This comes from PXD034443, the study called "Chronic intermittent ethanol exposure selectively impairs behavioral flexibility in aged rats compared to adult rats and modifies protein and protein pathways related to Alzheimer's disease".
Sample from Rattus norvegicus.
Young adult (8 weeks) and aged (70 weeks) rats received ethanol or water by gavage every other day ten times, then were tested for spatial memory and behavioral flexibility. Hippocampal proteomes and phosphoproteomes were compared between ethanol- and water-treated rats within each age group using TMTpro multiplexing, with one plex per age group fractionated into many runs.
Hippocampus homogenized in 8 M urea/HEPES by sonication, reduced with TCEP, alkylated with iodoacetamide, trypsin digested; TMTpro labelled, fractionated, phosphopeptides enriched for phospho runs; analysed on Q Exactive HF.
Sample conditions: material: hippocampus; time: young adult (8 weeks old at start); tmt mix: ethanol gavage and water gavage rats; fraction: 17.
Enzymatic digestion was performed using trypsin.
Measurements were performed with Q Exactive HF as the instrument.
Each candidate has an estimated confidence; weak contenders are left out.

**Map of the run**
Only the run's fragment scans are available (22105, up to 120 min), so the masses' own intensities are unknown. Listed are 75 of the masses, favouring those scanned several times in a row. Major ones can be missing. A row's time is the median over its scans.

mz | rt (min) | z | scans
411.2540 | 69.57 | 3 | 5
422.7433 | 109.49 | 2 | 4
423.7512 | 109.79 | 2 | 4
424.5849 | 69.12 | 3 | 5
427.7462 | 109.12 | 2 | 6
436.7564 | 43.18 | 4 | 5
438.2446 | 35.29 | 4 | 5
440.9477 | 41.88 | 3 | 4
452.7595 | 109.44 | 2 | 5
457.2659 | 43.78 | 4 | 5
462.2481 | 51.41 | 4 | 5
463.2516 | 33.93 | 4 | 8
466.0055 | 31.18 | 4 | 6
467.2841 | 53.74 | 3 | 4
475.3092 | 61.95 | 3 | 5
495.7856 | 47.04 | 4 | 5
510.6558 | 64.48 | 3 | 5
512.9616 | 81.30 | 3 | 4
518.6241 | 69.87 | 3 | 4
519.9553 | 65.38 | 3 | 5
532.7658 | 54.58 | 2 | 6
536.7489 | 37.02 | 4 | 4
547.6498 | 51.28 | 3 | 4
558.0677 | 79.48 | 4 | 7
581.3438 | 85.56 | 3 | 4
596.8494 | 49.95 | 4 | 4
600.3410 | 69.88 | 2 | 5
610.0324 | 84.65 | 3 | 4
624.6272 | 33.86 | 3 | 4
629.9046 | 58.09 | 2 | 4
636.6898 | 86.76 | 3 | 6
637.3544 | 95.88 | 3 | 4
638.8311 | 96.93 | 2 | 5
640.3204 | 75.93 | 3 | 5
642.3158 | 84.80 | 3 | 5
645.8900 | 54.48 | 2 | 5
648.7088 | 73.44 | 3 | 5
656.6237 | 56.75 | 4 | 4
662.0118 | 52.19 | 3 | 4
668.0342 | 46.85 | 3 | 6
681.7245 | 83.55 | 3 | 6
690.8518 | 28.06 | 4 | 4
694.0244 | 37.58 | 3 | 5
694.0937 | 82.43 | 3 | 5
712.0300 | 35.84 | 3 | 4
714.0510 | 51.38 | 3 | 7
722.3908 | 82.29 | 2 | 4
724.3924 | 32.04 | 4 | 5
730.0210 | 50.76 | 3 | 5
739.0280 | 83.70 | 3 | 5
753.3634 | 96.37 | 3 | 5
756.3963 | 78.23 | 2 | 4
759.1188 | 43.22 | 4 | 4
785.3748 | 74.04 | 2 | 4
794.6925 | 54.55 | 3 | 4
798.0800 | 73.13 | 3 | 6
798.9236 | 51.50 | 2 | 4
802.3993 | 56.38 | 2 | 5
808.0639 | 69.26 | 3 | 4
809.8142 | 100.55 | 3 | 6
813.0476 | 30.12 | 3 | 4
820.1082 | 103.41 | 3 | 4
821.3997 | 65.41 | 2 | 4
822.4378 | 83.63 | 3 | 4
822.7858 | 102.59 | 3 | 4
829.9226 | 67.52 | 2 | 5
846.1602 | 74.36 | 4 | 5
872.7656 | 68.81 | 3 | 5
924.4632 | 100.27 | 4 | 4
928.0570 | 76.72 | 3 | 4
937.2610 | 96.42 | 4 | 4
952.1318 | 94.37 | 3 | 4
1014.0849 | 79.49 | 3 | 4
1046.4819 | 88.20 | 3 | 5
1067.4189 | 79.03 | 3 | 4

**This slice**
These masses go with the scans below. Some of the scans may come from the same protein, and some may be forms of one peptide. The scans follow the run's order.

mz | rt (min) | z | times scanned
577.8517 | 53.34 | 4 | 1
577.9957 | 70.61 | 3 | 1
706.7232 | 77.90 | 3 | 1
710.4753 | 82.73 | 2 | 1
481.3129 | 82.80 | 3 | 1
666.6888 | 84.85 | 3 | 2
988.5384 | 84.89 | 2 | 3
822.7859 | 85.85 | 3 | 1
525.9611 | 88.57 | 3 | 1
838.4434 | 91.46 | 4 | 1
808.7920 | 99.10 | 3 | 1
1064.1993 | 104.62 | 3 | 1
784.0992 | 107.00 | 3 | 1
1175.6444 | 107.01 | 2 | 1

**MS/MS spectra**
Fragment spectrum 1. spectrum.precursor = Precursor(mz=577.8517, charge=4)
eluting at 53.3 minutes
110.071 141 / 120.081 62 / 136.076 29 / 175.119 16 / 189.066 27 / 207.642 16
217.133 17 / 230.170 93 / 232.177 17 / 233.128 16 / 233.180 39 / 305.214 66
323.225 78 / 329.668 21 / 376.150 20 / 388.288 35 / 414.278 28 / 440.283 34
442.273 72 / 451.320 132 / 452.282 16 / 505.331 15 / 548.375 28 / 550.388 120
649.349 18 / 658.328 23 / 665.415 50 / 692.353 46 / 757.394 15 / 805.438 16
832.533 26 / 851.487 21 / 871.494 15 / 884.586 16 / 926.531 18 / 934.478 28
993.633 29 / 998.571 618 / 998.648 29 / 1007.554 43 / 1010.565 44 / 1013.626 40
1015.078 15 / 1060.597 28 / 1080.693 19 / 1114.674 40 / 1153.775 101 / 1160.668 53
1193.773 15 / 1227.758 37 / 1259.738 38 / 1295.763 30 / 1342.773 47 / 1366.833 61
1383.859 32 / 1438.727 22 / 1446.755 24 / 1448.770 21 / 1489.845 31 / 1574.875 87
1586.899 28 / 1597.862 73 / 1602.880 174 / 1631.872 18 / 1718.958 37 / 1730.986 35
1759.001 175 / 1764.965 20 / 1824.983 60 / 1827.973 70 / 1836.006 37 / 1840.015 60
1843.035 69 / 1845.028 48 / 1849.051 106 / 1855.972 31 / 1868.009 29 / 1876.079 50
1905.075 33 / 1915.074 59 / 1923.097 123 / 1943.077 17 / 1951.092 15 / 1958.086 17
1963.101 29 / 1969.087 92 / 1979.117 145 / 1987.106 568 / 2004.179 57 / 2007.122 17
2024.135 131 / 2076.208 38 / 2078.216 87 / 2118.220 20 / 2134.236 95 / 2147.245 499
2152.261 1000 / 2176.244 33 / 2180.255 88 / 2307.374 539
What it could be:
#1 (tmtpro)-FK(tmtpro)ETLRPYDVK(tmtpro) (90%)
Protein: Potassium voltage-gated channel subfamily KQT member 3 (Kcnq3, O88944) (or a close relative)
Fragment matches:
| m/z | ion |
|---|---|
| 1759.001 | b9 |
| 451.320 | y1 |
| 550.388 | y2 |
| 305.214 | whole tag |
| 120.081 | imm. F |
| 1366.833 | b6-NH3 |
| 665.415 | y3 |
| 1114.674 | b4 |
| 1013.626 | b3 |
| 1227.758 | b5 |
| 1383.859 | b6 |
| 1295.763 | y8 |
| 136.076 | imm. Y |
| 884.586 | b2 |
| 452.282 | b1 |
| 871.494 | b9-NH3++ |

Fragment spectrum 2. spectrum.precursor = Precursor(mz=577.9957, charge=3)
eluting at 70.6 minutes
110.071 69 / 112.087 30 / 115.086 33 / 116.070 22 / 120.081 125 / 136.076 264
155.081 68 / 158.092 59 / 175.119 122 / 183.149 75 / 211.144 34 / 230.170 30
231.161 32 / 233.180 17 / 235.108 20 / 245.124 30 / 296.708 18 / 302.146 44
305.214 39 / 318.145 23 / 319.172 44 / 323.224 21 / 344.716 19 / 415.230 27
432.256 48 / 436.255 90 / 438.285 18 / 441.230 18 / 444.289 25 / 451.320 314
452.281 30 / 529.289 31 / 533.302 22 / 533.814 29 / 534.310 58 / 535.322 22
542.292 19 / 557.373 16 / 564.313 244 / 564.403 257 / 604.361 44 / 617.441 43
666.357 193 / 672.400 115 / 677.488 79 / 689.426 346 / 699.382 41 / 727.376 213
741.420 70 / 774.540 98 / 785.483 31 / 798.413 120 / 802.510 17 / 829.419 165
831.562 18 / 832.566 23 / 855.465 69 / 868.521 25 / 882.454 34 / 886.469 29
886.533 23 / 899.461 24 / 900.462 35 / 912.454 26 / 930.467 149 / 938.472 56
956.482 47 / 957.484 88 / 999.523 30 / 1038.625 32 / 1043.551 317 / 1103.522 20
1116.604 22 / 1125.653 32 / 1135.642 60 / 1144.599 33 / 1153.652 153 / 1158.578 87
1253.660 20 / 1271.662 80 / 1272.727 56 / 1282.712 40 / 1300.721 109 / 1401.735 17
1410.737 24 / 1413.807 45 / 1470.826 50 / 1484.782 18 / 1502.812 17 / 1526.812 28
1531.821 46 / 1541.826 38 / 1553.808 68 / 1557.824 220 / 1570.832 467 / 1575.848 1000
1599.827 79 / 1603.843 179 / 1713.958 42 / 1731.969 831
What it could be:
#1 (tmtpro)-RLDLTYSFLGSR (99%)
Protein: Heparan sulfate proteoglycan 2 (Hspg2, F1LTJ5)
Fragment matches:
| m/z | ion |
|---|---|
| 1731.969 | parent |
| 689.426 | b3 |
| 1043.551 | y9 |
| 136.076 | imm. Y |
| 666.357 | y6 |
| 829.419 | y7 |
| 1153.652 | b7 |
| 930.467 | y8 |
| 120.081 | imm. F |
| 175.119 | y1 |
| 672.400 | b3-NH3 |
| 1300.721 | b8 |
| 1158.578 | y10 |
| 1271.662 | y11 |
| 1135.642 | b7-H2O |
| 158.092 | y1-NH3 |
| 1272.727 | a8 |
| 1470.826 | b10 |
| 432.256 | y4 |
| 1413.807 | b9 |
| 319.172 | y3 |
| 302.146 | y3-NH3 |
| 1282.712 | b8-H2O |
| 305.214 | whole tag |
| 231.161 | b1++ |
| 1125.653 | a7 |
| 785.483 | b4-NH3 |
| 245.124 | y2-NH3 |
| 452.281 | b5++ |
| 112.087 | imm. R-NH3 |
| 533.814 | b6++ |
| 415.230 | y4-NH3 |
| 912.454 | y8-H2O |
| 886.533 | b5-NH3 |
| 1253.660 | y11-H2O |
| 802.510 | b4 |
| 557.373 | b2-NH3 |

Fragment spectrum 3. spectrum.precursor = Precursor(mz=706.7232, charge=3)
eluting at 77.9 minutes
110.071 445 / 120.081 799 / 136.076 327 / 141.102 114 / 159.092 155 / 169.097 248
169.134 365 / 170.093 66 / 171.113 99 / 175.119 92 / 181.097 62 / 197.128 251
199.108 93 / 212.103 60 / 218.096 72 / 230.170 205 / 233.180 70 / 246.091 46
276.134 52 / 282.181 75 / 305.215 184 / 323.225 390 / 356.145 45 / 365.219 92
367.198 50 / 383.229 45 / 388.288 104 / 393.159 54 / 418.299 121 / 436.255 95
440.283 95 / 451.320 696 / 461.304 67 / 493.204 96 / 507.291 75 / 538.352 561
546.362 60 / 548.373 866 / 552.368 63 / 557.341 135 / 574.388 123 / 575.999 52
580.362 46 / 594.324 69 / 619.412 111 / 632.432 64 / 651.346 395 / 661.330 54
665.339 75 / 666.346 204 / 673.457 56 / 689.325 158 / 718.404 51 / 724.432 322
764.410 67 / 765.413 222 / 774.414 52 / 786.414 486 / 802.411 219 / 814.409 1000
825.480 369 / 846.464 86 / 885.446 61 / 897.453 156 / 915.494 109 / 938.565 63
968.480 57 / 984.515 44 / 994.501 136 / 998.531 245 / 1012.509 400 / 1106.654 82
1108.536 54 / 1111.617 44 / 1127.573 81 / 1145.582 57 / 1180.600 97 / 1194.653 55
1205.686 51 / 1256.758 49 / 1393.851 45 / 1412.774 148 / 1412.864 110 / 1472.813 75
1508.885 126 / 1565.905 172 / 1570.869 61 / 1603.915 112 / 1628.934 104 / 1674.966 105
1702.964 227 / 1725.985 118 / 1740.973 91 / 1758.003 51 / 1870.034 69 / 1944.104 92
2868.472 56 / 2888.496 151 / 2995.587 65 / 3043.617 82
What it could be:
#1 (tmtpro)-MASGYPTPAITWSK(tmtpro) (99%)
Protein: Heparan sulfate proteoglycan 2 (Hspg2, F1LTJ5)
Fragment matches:
| m/z | ion |
|---|---|
| 814.409 | b5 |
| 451.320 | y1 |
| 538.352 | y2 |
| 786.414 | a5 |
| 1012.509 | b7 |
| 651.346 | b4 |
| 825.480 | y4 |
| 136.076 | imm. Y |
| 724.432 | y3 |
| 305.215 | whole tag |
| 159.092 | imm. W |
| 994.501 | b7-H2O |
| 1180.600 | b9 |
| 436.255 | b1 |
| 1106.654 | y7 |
| 507.291 | b2 |
| 282.181 | int(PAI) |
| 594.324 | b3 |
| 938.565 | y5 |
| 367.198 | int(PTPA) |
| 383.229 | int(TPAI) |
| 984.515 | a7 |

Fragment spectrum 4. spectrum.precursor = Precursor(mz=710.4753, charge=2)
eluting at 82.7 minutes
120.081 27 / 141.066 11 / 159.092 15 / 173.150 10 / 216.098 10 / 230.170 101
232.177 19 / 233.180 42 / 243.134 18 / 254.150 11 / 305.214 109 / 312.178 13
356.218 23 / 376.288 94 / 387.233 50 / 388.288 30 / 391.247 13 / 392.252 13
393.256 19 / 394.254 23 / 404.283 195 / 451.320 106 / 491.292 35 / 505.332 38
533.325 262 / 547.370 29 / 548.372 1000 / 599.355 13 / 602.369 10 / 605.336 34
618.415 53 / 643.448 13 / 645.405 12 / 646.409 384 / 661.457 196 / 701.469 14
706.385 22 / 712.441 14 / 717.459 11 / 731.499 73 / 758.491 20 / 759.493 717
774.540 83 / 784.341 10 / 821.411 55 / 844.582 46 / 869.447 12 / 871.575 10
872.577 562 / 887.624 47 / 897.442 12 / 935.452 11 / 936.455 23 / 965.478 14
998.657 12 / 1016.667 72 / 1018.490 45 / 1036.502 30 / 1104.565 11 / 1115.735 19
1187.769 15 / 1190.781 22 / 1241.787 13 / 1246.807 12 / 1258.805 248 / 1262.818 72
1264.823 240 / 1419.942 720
What it could be:
#1 (tmtpro)-VELLLPK(tmtpro) (90%)
#2 (tmtpro)-VEILIPK(tmtpro) (10%)
Protein: Mitochondrial pyruvate carrier 2 (Mpc2, P38718)
Fragment matches (top candidate):
| m/z | ion |
|---|---|
| 548.372 | y2 |
| 1419.942 | parent |
| 759.493 | b4 |
| 872.577 | b5 |
| 646.409 | b3 |
| 533.325 | b2 |
| 661.457 | y3 |
| 404.283 | b1 |
| 305.214 | whole tag |
| 451.320 | y1 |
| 376.288 | a1 |
| 774.540 | y4 |
| 731.499 | a4 |
| 1016.667 | y6 |
| 618.415 | a3 |
| 887.624 | y5 |
| 844.582 | a5 |
| 505.332 | a2 |
| 356.218 | int(ELL) |
| 243.134 | int(EL) |
| 701.469 | parent-H2O++ |
| 643.448 | y3-H2O |
| 998.657 | y6-H2O |

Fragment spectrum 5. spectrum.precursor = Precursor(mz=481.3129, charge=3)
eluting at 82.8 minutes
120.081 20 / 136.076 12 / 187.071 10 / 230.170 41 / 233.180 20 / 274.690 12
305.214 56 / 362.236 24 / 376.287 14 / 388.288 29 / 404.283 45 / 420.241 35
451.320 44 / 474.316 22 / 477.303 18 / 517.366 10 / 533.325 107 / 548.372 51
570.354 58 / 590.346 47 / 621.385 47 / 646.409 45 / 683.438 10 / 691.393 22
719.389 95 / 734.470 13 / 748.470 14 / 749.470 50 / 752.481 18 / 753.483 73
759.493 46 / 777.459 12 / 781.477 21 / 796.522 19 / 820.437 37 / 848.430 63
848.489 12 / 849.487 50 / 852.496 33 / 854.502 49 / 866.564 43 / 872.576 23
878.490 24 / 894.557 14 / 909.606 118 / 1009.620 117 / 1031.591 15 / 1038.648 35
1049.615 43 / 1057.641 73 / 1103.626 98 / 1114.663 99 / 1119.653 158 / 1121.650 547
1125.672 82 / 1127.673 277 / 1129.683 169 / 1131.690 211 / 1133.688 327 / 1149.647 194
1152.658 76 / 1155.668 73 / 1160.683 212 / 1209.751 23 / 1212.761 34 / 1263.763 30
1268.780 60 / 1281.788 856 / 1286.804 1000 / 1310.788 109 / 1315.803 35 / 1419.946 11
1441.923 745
What it could be: no confident match

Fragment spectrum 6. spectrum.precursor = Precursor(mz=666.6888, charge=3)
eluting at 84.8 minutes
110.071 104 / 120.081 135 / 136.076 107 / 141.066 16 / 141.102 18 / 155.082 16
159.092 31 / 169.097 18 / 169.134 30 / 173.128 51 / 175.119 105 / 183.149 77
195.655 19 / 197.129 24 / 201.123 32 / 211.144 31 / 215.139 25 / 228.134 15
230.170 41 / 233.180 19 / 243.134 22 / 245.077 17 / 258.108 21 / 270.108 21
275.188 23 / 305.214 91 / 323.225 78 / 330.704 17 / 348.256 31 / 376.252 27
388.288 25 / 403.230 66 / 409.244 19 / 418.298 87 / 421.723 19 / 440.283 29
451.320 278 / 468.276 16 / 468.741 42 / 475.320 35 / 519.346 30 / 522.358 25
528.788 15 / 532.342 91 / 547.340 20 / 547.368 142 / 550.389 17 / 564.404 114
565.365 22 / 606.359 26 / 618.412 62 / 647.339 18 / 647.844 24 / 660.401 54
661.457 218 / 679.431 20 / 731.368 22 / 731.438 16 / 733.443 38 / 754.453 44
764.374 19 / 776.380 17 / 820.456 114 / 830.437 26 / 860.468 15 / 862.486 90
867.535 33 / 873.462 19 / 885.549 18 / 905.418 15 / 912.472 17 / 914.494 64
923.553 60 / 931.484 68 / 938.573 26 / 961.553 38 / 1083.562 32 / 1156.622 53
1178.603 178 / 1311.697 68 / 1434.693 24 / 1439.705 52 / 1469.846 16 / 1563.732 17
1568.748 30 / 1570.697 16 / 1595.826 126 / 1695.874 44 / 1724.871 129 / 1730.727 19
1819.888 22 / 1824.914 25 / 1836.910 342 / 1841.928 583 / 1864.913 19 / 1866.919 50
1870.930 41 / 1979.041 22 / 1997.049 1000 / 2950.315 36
What it could be:
#1 (tmtpro)-AVMVDLEPTVVDEVR, carrying a sodium ion in place of a proton (+21.982 Da) at an undetermined site (40%)
Protein: Tubulin alpha-8 chain (Tuba8, Q6AY56), if the peptide is right
Fragment matches:
| m/z | ion |
|---|---|
| 1178.603 | y10 |
| 1724.871 | b13 |
| 1595.826 | b12 |
| 820.456 | b5 |
| 175.119 | y1 |
| 305.214 | whole tag |
| 403.230 | y3 |
| 468.741 | y8++ |
| 475.320 | b2 |
| 348.256 | a1 |
| 376.252 | b1 |
| 606.359 | b3 |

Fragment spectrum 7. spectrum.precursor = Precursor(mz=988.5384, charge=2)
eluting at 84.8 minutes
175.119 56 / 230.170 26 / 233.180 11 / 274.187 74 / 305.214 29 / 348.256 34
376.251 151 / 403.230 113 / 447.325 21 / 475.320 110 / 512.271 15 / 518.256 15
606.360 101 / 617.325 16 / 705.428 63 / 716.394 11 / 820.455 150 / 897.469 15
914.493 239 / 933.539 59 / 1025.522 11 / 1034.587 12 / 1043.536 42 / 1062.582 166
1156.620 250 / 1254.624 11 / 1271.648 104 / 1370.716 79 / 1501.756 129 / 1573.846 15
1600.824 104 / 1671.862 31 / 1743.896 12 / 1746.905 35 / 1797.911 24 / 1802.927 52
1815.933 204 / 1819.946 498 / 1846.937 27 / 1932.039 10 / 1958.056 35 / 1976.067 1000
What it could be:
#1 (tmtpro)-AVMVDLEPTVVDEVR (99%)
Protein: Tubulin alpha-8 chain (Tuba8, Q6AY56)
Fragment matches:
| m/z | ion |
|---|---|
| 1976.067 | parent |
| 1156.620 | y10 |
| 914.493 | y8 |
| 1062.582 | b7 |
| 376.251 | b1 |
| 820.455 | b5 |
| 1501.756 | y13 |
| 403.230 | y3 |
| 475.320 | b2 |
| 1600.824 | y14 |
| 1271.648 | y11 |
| 606.360 | b3 |
| 1370.716 | y12 |
| 274.187 | y2 |
| 705.428 | b4 |
| 933.539 | b6 |
| 175.119 | y1 |
| 1043.536 | y9 |
| 348.256 | a1 |
| 305.214 | whole tag |
| 447.325 | a2 |
| 617.325 | y5 |
| 897.469 | y8-NH3 |
| 518.256 | y4 |
| 512.271 | int(PTVVD) |
| 1573.846 | b12 |
| 1034.587 | a7 |
| 1254.624 | y11-NH3 |
| 716.394 | y6 |
| 1025.522 | y9-H2O |

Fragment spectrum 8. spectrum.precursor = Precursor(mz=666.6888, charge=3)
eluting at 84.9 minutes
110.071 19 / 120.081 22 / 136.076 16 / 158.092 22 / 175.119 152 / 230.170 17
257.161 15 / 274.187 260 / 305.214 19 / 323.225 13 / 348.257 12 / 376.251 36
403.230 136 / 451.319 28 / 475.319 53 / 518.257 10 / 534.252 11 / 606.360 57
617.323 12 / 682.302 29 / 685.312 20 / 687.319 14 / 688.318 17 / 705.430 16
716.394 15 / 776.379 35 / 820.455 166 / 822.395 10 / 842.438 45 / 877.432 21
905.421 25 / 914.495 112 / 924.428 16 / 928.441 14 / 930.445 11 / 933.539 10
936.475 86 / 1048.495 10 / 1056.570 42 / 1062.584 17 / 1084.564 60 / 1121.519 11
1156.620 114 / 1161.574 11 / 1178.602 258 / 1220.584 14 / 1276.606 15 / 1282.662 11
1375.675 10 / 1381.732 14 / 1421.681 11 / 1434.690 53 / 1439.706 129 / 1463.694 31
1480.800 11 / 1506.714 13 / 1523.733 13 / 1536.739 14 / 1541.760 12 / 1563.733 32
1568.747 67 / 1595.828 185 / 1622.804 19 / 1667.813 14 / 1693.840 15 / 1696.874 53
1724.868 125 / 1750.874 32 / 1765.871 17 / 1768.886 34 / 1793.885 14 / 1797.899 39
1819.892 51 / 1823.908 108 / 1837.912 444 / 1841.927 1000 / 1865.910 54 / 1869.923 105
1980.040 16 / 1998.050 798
Relative to scan 7, the neutral mass is about 21.98 Da heavier. Recurring here: that scan's b6, y1, y2, y3, y4, y5, y6 and y8. Moved by the same mass: that scan's b7 to 1084.564, b12 to 1595.828, y10 to 1178.602, y13 to 1523.733, y14 to 1622.804.
What it could be:
#1 (tmtpro)-AVMVDLEPTVVDEVR plus a sodium ion in place of a proton (+21.982 Da), site not determined (90%)
Protein: Tubulin alpha-8 chain (Tuba8, Q6AY56)
Fragment matches:
| m/z | ion |
|---|---|
| 1998.050 | parent |
| 274.187 | y2 |
| 1178.602 | y10 |
| 1595.828 | b12 |
| 820.455 | b5 |
| 175.119 | y1 |
| 403.230 | y3 |
| 1724.868 | b13 |
| 914.495 | y8 |
| 1084.564 | b7 |
| 606.360 | b3 |
| 1696.874 | a13 |
| 475.319 | b2 |
| 1056.570 | a7 |
| 376.251 | b1 |
| 158.092 | y1-NH3 |
| 1622.804 | y14 |
| 305.214 | whole tag |
| 705.430 | b4 |
| 1276.606 | y11-NH3 |
| 257.161 | y2-NH3 |
| 716.394 | y6 |
| 1381.732 | b10 |
| 1523.733 | y13 |
| 1506.714 | y13-NH3 |
| 617.323 | y5 |
| 348.257 | a1 |
| 1480.800 | b11 |
| 1282.662 | b9 |
| 1161.574 | y10-NH3 |
| 1048.495 | y9-NH3 |
| 518.257 | y4 |
| 933.539 | b6 |
| 1375.675 | y12-NH3 |

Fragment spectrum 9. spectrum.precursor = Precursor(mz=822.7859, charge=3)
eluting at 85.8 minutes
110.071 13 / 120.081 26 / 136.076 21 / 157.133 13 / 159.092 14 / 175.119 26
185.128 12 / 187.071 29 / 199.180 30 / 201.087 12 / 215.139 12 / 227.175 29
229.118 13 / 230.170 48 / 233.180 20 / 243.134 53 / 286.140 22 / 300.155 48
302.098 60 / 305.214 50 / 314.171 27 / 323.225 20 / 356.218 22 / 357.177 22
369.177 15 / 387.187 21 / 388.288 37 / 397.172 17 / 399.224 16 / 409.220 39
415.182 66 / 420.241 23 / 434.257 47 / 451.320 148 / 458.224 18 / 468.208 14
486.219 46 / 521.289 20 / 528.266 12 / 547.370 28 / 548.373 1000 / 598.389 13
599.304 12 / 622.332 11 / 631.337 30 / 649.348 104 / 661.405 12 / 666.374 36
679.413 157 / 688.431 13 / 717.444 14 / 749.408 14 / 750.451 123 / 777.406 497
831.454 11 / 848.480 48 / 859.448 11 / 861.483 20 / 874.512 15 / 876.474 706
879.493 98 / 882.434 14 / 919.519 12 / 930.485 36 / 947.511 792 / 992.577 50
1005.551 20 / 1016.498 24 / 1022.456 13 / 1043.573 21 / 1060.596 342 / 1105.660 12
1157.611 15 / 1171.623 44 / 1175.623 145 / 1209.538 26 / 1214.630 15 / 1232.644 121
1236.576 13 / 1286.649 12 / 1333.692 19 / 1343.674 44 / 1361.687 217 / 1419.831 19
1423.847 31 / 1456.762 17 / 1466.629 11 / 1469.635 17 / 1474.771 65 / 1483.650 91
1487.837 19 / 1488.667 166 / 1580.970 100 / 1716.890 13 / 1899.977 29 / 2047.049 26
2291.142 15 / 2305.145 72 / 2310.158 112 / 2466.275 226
What it could be:
#1 (tmtpro)-ESQQVALDGELLEAMPK(tmtpro) (99%)
Protein: Ectopic P-granules 5 autophagy tethering factor (Epg5, A0A0G2JZ84)
Fragment matches:
| m/z | ion |
|---|---|
| 548.373 | y2 |
| 947.511 | b6 |
| 876.474 | b5 |
| 777.406 | b4 |
| 1060.596 | b7 |
| 1361.687 | b10 |
| 679.413 | y3 |
| 451.320 | y1 |
| 1175.623 | b8 |
| 750.451 | y4 |
| 1232.644 | b9 |
| 649.348 | b3 |
| 879.493 | y5 |
| 415.182 | int(LDGE) |
| 1474.771 | b11 |
| 302.098 | int(DGE) |
| 243.134 | int(EL) |
| 305.214 | whole tag |
| 992.577 | y6 |
| 848.480 | a5 |
| 300.155 | int(ALD) |
| 434.257 | b1 |
| 1343.674 | b10-H2O |
| 930.485 | b6-NH3 |
| 199.180 | int(LL-CO) |
| 631.337 | b3-H2O |
| 227.175 | int(LL) |
| 187.071 | int(GE) |
| 314.171 | int(LEA) |
| 357.177 | int(ALDG) |
| 286.140 | int(LDG) |
| 356.218 | int(ELL) |
| 1043.573 | b7-NH3 |
| 521.289 | b2 |
| 861.483 | y5-H2O |
| 1333.692 | a10 |
| 1456.762 | b11-H2O |
| 399.224 | int(VALD) |
| 1157.611 | b8-H2O |
| 1214.630 | b9-H2O |
| 749.408 | a4 |
| 1716.890 | b13 |
| 229.118 | int(LD) |
| 157.133 | int(AL-CO) |
| 185.128 | int(AL) |
| 215.139 | int(EL-CO) |
| 661.405 | y3-H2O |
| 201.087 | int(EA) |
| 919.519 | a6 |
| 1105.660 | y7 |
| 859.448 | b5-NH3 |

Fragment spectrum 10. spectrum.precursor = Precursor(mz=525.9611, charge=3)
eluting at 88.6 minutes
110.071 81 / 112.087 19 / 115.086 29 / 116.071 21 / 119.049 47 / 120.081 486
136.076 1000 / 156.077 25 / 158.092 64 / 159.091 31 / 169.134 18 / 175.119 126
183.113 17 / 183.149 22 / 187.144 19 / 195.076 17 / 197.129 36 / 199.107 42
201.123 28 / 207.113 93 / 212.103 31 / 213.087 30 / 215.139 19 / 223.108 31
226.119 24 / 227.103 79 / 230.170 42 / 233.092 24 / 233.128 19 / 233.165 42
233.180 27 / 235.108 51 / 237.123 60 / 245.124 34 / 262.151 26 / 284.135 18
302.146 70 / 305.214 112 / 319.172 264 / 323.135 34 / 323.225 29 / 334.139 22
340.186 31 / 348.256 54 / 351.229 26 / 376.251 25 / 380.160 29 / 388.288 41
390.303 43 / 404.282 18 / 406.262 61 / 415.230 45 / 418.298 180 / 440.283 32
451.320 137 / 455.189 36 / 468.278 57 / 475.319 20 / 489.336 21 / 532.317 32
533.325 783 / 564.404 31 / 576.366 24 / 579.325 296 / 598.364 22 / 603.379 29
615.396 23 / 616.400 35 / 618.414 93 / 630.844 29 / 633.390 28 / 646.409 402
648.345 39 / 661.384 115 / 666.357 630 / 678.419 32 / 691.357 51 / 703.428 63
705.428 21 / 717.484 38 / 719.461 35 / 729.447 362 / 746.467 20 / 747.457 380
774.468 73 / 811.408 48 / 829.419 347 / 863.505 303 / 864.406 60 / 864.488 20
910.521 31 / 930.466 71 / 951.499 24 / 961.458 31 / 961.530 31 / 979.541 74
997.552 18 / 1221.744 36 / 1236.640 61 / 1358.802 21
Relative to scan 2, the neutral mass is about 156.10 Da lighter. The peaks in common include scan 2's y1, y3, y6, y7 and y8. Shifted by that mass: scan 2's b3 to 533.325 (b2 here), b4 to 646.409 (b3 here), b7 to 997.552 (b6 here).
What it could be:
#1 (tmtpro)-LDLTYSFLGSR (99%)
Protein: Heparan sulfate proteoglycan 2 (Hspg2, F1LTJ5)
Fragment matches:
| m/z | ion |
|---|---|
| 136.076 | imm. Y |
| 533.325 | b2 |
| 666.357 | y6 |
| 120.081 | imm. F |
| 646.409 | b3 |
| 747.457 | b4 |
| 729.447 | b4-H2O |
| 829.419 | y7 |
| 579.325 | y5 |
| 319.172 | y3 |
| 418.298 | b1 |
| 175.119 | y1 |
| 305.214 | whole tag |
| 207.113 | int(SF-CO) |
| 618.414 | a3 |
| 979.541 | b6-H2O |
| 930.466 | y8 |
| 302.146 | y3-NH3 |
| 158.092 | y1-NH3 |
| 235.108 | int(SF) |
| 811.408 | y7-H2O |
| 415.230 | y4-NH3 |
| 390.303 | a1 |
| 648.345 | y6-H2O |
| 197.129 | int(LT-H2O) |
| 719.461 | a4 |
| 245.124 | y2-NH3 |
| 910.521 | b5 |
| 262.151 | y2 |
| 187.144 | int(LT-CO) |
| 112.087 | imm. R-NH3 |
| 215.139 | int(LT) |
| 997.552 | b6 |

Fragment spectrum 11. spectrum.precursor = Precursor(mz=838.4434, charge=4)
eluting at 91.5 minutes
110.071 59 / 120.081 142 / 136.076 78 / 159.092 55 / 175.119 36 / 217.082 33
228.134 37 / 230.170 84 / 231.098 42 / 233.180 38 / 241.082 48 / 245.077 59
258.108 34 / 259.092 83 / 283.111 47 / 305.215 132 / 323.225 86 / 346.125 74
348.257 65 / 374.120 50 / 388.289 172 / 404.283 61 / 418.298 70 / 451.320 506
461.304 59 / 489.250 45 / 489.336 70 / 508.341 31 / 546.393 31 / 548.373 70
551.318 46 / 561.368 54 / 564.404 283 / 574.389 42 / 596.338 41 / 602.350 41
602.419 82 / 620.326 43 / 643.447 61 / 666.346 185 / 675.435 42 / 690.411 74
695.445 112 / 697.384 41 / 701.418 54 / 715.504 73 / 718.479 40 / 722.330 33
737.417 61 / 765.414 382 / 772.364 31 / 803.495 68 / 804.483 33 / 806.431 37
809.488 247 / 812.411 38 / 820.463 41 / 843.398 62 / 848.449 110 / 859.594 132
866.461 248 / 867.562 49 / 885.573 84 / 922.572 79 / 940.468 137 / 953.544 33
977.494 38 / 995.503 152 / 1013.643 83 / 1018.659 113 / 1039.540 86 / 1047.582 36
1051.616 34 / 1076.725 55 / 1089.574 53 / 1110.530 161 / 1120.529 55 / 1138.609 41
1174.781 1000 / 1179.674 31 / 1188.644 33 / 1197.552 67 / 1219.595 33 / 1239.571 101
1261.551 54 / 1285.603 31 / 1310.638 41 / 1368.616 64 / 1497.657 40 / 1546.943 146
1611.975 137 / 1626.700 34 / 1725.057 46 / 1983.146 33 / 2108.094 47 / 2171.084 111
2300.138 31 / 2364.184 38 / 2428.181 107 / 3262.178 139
What it could be:
#1 (tmtpro)-VM(ox)DVTEDEEEEIK(tmtpro)QEINMLK(tmtpro) (99%)
Protein: Misshapen-like kinase 1 (Mink1, F1LP90)
Fragment matches:
| m/z | ion |
|---|---|
| 451.320 | y1 |
| 765.414 | b4 |
| 564.404 | y2 |
| 866.461 | b5 |
| 809.488 | y4 |
| 666.346 | b3 |
| 1110.530 | b7 |
| 995.503 | b6 |
| 1611.975 | y8 |
| 305.215 | whole tag |
| 695.445 | y3 |
| 848.449 | b5-H2O |
| 1239.571 | b8 |
| 922.572 | y5 |
| 346.125 | int(TED) |
| 690.411 | int(K(tmtpro)QE) |
| 803.495 | int(EIK(tmtpro)Q) |
| 1368.616 | b9 |
| 737.417 | a4 |
| 404.283 | b1 |
| 701.418 | b4-CH4SO |
| 374.120 | int(EDE) |
| 2108.094 | b13-CH4SO |
| 1725.057 | y9 |
| 551.318 | b2 |
| 675.435 | int(EIK(tmtpro)) |
| 602.350 | b3-CH4SO |
| 1497.657 | b10 |
| 977.494 | b6-H2O |
| 1047.582 | y12-H2O++ |
| 1051.616 | y6 |
| 1626.700 | b11 |
| 1983.146 | y11 |
| 804.483 | int(EEIK(tmtpro)) |
| 1179.674 | y7 |
| 546.393 | y2-H2O |
| 2300.138 | b14 |

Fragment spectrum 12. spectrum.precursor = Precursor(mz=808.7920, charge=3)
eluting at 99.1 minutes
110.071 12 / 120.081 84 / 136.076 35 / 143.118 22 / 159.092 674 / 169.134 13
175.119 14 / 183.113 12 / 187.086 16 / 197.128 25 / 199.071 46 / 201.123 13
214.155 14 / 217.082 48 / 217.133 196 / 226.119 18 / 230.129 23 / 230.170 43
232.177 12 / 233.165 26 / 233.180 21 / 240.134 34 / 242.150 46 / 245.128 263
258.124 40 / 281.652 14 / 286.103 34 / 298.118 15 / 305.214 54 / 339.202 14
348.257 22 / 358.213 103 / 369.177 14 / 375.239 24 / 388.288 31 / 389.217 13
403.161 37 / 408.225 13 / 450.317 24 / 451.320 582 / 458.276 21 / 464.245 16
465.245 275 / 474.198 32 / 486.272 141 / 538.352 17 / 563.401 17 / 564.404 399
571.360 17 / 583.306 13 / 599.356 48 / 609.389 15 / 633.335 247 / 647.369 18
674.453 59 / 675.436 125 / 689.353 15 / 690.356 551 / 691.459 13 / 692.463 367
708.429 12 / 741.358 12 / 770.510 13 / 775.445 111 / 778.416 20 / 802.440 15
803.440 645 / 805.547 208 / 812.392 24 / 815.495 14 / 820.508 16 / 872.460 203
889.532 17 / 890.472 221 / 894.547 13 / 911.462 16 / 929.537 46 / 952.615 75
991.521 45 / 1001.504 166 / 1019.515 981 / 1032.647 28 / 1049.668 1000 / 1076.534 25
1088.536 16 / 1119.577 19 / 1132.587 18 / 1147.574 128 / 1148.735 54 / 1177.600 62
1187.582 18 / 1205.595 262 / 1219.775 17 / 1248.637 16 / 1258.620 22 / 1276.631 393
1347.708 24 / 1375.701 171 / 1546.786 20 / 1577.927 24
What it could be:
#1 (tmtpro)-C(cam)PAGISEWAVPFIQIK(tmtpro) (99%)
Protein: Ectopic P-granules 5 autophagy tethering factor (Epg5, A0A0G2JZ84)
Fragment matches:
| m/z | ion |
|---|---|
| 1049.668 | y6 |
| 1019.515 | b7 |
| 159.092 | imm. W |
| 803.440 | b5 |
| 451.320 | y1 |
| 690.356 | b4 |
| 564.404 | y2 |
| 1276.631 | b9 |
| 692.463 | y3 |
| 465.245 | b1 |
| 245.128 | int(PF) |
| 1205.595 | b8 |
| 633.335 | b3 |
| 890.472 | b6 |
| 805.547 | y4 |
| 872.460 | b6-H2O |
| 217.133 | int(PF-CO) |
| 1375.701 | b10 |
| 1001.504 | b7-H2O |
| 486.272 | int(PFIQ) |
| 675.436 | y3-NH3 |
| 775.445 | a5 |
| 358.213 | int(PFI) |
| 120.081 | imm. F |
| 952.615 | y5 |
| 1177.600 | a8 |
| 674.453 | y3-H2O |
| 1148.735 | y7 |
| 305.214 | whole tag |
| 599.356 | int(PFIQI) |
| 217.082 | int(SE) |
| 242.150 | int(IQ) |
| 199.071 | int(SE-H2O) |
| 991.521 | a7 |
| 258.124 | int(WA) |
| 403.161 | int(SEW) |
| 474.198 | int(SEWA) |
| 1032.647 | y6-NH3 |
| 197.128 | int(VP) |
| 1347.708 | a10 |
| 230.129 | int(WA-CO) |
| 1258.620 | b9-H2O |
| 1187.582 | b8-H2O |
| 226.119 | int(PAG) |
| 1219.775 | y8 |
| 1248.637 | a9 |
| 339.202 | int(PAGI) |
| 214.155 | int(IQ-CO) |
| 201.123 | int(IS) |
| 389.217 | int(FIQ) |
| 169.134 | int(VP-CO) |
| 183.113 | int(IS-H2O) |

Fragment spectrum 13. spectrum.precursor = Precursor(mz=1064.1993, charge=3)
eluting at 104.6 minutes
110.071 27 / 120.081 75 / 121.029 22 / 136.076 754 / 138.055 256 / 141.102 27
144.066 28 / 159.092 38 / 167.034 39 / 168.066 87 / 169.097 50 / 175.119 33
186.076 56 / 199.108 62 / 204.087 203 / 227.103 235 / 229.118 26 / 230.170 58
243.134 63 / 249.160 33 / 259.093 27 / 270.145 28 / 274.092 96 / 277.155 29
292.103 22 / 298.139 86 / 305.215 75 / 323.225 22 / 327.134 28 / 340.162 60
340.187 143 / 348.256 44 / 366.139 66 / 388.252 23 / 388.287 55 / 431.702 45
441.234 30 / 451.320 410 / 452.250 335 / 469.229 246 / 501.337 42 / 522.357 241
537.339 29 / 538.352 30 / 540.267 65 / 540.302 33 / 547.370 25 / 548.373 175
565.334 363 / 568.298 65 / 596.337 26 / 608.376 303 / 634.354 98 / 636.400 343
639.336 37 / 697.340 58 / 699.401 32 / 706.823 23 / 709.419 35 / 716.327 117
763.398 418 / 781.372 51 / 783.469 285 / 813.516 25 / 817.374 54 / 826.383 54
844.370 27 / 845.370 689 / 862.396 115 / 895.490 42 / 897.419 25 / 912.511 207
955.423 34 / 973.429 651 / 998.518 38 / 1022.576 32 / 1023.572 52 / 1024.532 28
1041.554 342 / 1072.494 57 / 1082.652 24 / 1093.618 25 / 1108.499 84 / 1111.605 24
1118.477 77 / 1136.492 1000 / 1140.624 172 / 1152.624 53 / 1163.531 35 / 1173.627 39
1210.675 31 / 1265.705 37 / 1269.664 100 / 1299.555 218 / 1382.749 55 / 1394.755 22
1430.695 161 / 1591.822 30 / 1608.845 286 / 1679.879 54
What it could be:
#1 (tmtpro)-M(ox)LC(triox)EQYYLVAPELEVEEFNAK(tmtpro) (90%)
Protein: Protein-serine/threonine kinase (Pdk3, A6IPZ9)
Fragment matches:
| m/z | ion |
|---|---|
| 1136.492 | b6 |
| 136.076 | imm. Y |
| 845.370 | b4 |
| 973.429 | b5 |
| 451.320 | y1 |
| 565.334 | b2 |
| 636.400 | y3 |
| 1041.554 | y6 |
| 452.250 | b1 |
| 1608.845 | y11 |
| 783.469 | y4 |
| 469.229 | int(PELE) |
| 522.357 | y2 |
| 227.103 | int(PE) |
| 1299.555 | b7 |
| 912.511 | y5 |
| 1140.624 | y7 |
| 340.187 | int(PEL) |
| 716.327 | b3 |
| 1269.664 | y8 |
| 298.139 | int(APE) |
| 1108.499 | a6 |
| 1118.477 | b6-H2O |
| 120.081 | imm. F |
| 305.215 | whole tag |
| 568.298 | int(PELEV) |
| 243.134 | int(EL) |
| 199.108 | int(PE-CO) |
| 697.340 | int(PELEVE) |
| 1072.494 | b6-CH4SO |
| 1382.749 | y9 |
| 1679.879 | y12 |
| 817.374 | a4 |
| 781.372 | b4-CH4SO |
| 169.097 | int(AP) |
| 895.490 | y5-NH3 |
| 501.337 | b2-CH4SO |
| 955.423 | b5-H2O |
| 249.160 | int(YL-CO) |
| 1591.822 | y11-NH3 |
| 537.339 | a2 |
| 277.155 | int(YL) |
| 1024.532 | y6-NH3 |
| 327.134 | int(YY) |
| 259.093 | int(EE) |
| 141.102 | int(AP-CO) |
| 229.118 | int(EV) |

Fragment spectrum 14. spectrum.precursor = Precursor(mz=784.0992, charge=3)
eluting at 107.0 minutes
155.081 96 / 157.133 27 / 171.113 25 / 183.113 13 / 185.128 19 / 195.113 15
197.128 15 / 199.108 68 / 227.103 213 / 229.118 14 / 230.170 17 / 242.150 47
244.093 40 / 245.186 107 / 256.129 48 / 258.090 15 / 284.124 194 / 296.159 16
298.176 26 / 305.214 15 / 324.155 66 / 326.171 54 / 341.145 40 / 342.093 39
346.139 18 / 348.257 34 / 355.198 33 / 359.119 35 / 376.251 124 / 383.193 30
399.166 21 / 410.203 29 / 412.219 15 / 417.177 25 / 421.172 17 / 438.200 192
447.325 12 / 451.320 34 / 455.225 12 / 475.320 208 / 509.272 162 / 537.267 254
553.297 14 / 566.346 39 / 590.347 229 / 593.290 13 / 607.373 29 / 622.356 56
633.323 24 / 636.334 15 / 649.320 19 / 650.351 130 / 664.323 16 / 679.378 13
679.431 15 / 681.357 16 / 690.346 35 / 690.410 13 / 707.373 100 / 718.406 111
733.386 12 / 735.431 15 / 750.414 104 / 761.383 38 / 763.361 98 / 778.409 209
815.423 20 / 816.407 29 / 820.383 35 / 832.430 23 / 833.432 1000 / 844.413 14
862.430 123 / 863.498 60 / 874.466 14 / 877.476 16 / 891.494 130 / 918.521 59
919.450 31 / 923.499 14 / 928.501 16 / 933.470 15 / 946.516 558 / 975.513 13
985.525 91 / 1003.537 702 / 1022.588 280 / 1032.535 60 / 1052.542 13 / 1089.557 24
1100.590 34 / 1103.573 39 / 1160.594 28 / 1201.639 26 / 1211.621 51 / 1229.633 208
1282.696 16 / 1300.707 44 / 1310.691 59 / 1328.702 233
What it could be:
#1 (tmtpro)-AVDQDLGPEVPPENVLGALL (99%)
Protein: ProSAAS (Pcsk1n, Q9QXU9)
Fragment matches:
| m/z | ion |
|---|---|
| 833.432 | b5 |
| 1003.537 | b7 |
| 946.516 | b6 |
| 1022.588 | y10 |
| 537.267 | int(PPENV) |
| 1328.702 | b10 |
| 590.347 | b3 |
| 227.103 | int(PE) |
| 475.320 | b2 |
| 1229.633 | b9 |
| 284.124 | int(GPE) |
| 438.200 | int(PPEN) |
| 650.351 | int(PPENVL) |
| 376.251 | b1 |
| 718.406 | b4 |
| 245.186 | y2 |
| 155.081 | int(GP) |
| 985.525 | b7-H2O |
| 199.108 | int(PE-CO) |
| 324.155 | int(PPE) |
| 918.521 | a6 |
| 1310.691 | b10-H2O |
| 326.171 | int(PEV) |
| 1211.621 | b9-H2O |
| 242.150 | int(LGA) |
| 1300.707 | a10 |
| 244.093 | int(DQ) |
| 341.145 | int(PEN) |
| 359.119 | int(DQD) |
| 1100.590 | b8 |
| 348.257 | a1 |
| 383.193 | int(DLGP) |
| 816.407 | b5-NH3 |
| 157.133 | int(AL-CO) |
| 1201.639 | a9 |
| 171.113 | int(LG) |
| 815.423 | b5-H2O |
| 649.320 | int(PEVPPE) |
| 185.128 | int(AL) |
| 928.501 | b6-H2O |
| 305.214 | whole tag |
| 195.113 | int(PP) |
| 197.128 | int(VP) |
| 553.297 | int(PENVL) |
| 229.118 | int(DL) |
| 690.410 | a4 |
| 447.325 | a2 |

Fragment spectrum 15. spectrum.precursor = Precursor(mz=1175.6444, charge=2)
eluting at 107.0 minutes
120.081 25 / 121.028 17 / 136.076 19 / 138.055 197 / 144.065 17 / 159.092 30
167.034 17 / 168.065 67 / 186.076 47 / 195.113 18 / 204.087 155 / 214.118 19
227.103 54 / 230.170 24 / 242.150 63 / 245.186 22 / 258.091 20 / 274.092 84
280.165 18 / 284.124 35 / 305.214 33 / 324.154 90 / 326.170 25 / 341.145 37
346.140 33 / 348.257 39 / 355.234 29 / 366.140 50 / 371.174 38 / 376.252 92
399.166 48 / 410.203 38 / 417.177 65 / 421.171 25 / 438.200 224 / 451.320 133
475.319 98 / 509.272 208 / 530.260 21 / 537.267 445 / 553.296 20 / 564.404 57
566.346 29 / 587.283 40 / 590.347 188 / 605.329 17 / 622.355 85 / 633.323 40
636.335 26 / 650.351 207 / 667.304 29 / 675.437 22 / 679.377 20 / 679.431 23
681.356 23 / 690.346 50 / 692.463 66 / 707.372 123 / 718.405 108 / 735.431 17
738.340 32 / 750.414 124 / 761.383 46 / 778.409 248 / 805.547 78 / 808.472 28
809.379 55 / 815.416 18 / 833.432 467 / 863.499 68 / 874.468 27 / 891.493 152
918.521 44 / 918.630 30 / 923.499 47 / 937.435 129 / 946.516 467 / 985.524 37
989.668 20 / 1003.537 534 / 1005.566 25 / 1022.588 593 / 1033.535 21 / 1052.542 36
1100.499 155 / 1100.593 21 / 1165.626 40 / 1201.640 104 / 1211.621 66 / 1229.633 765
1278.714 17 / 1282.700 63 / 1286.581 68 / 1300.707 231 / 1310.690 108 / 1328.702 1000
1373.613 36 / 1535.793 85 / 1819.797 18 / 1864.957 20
The same neutral mass as scan 14, at another charge and at about the same time. Recurring here: scan 14's b5, b6, b7, b8, b9, b10, y2 and y10.
What it could be:
#1 (tmtpro)-AVDQDLGPEVPPENVLGALL (99%)
Protein: ProSAAS (Pcsk1n, Q9QXU9)
Fragment matches:
| m/z | ion |
|---|---|
| 1328.702 | b10 |
| 1229.633 | b9 |
| 1022.588 | y10 |
| 1003.537 | b7 |
| 946.516 | b6 |
| 833.432 | b5 |
| 537.267 | int(PPENV) |
| 1300.707 | a10 |
| 438.200 | int(PPEN) |
| 650.351 | int(PPENVL) |
| 590.347 | b3 |
| 1310.690 | b10-H2O |
| 718.405 | b4 |
| 1201.640 | a9 |
| 475.319 | b2 |
| 376.252 | b1 |
| 324.154 | int(PPE) |
| 1211.621 | b9-H2O |
| 242.150 | int(LGA) |
| 227.103 | int(PE) |
| 918.521 | a6 |
| 348.257 | a1 |
| 985.524 | b7-H2O |
| 341.145 | int(PEN) |
| 284.124 | int(GPE) |
| 305.214 | whole tag |
| 355.234 | y4-H2O |
| 1005.566 | y10-NH3 |
| 326.170 | int(PEV) |
| 245.186 | y2 |
| 1100.593 | b8 |
| 1864.957 | b15 |
| 553.296 | int(PENVL) |
| 214.118 | int(NV) |
| 815.416 | b5-H2O |
| 195.113 | int(PP) |

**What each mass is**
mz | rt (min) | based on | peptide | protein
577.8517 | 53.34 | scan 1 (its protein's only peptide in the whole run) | (tmtpro)-FK(tmtpro)ETLRPYDVK(tmtpro) | Kcnq3 (or a close relative) (rests on one peptide)
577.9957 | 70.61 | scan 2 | (tmtpro)-RLDLTYSFLGSR | Hspg2
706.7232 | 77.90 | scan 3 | (tmtpro)-MASGYPTPAITWSK(tmtpro) | Hspg2
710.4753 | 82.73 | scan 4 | (tmtpro)-VELLLPK(tmtpro) | Mpc2
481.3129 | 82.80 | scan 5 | unknown | -
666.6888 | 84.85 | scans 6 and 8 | (tmtpro)-AVMVDLEPTVVDEVR + a sodium ion in place of a proton (+21.982 Da) (site open) | Tuba8
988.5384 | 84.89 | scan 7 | (tmtpro)-AVMVDLEPTVVDEVR | Tuba8
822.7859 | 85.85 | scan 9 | (tmtpro)-ESQQVALDGELLEAMPK(tmtpro) | Epg5
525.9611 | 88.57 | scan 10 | (tmtpro)-LDLTYSFLGSR | Hspg2
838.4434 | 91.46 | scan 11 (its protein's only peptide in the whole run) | (tmtpro)-VM(ox)DVTEDEEEEIK(tmtpro)QEINMLK(tmtpro) | Mink1 (rests on one peptide)
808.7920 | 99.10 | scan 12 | (tmtpro)-C(cam)PAGISEWAVPFIQIK(tmtpro) | Epg5
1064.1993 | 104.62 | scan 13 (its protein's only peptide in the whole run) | (tmtpro)-M(ox)LC(triox)EQYYLVAPELEVEEFNAK(tmtpro) | Pdk3 (rests on one peptide)
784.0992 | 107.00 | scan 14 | (tmtpro)-AVDQDLGPEVPPENVLGALL | Pcsk1n
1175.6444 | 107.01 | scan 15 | (tmtpro)-AVDQDLGPEVPPENVLGALL | Pcsk1n

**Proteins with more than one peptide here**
- Scans 2, 3 and 10: 3 peptides of Heparan sulfate proteoglycan 2 (Hspg2, F1LTJ5). These scans cover residues 3609-3622 and 4104-4115 of its 4408 residues.
- Scans 9 and 12: 2 peptides of Ectopic P-granules 5 autophagy tethering factor (Epg5, A0A0G2JZ84). These scans cover residues 484-499 and 1551-1567 of its 2575 residues.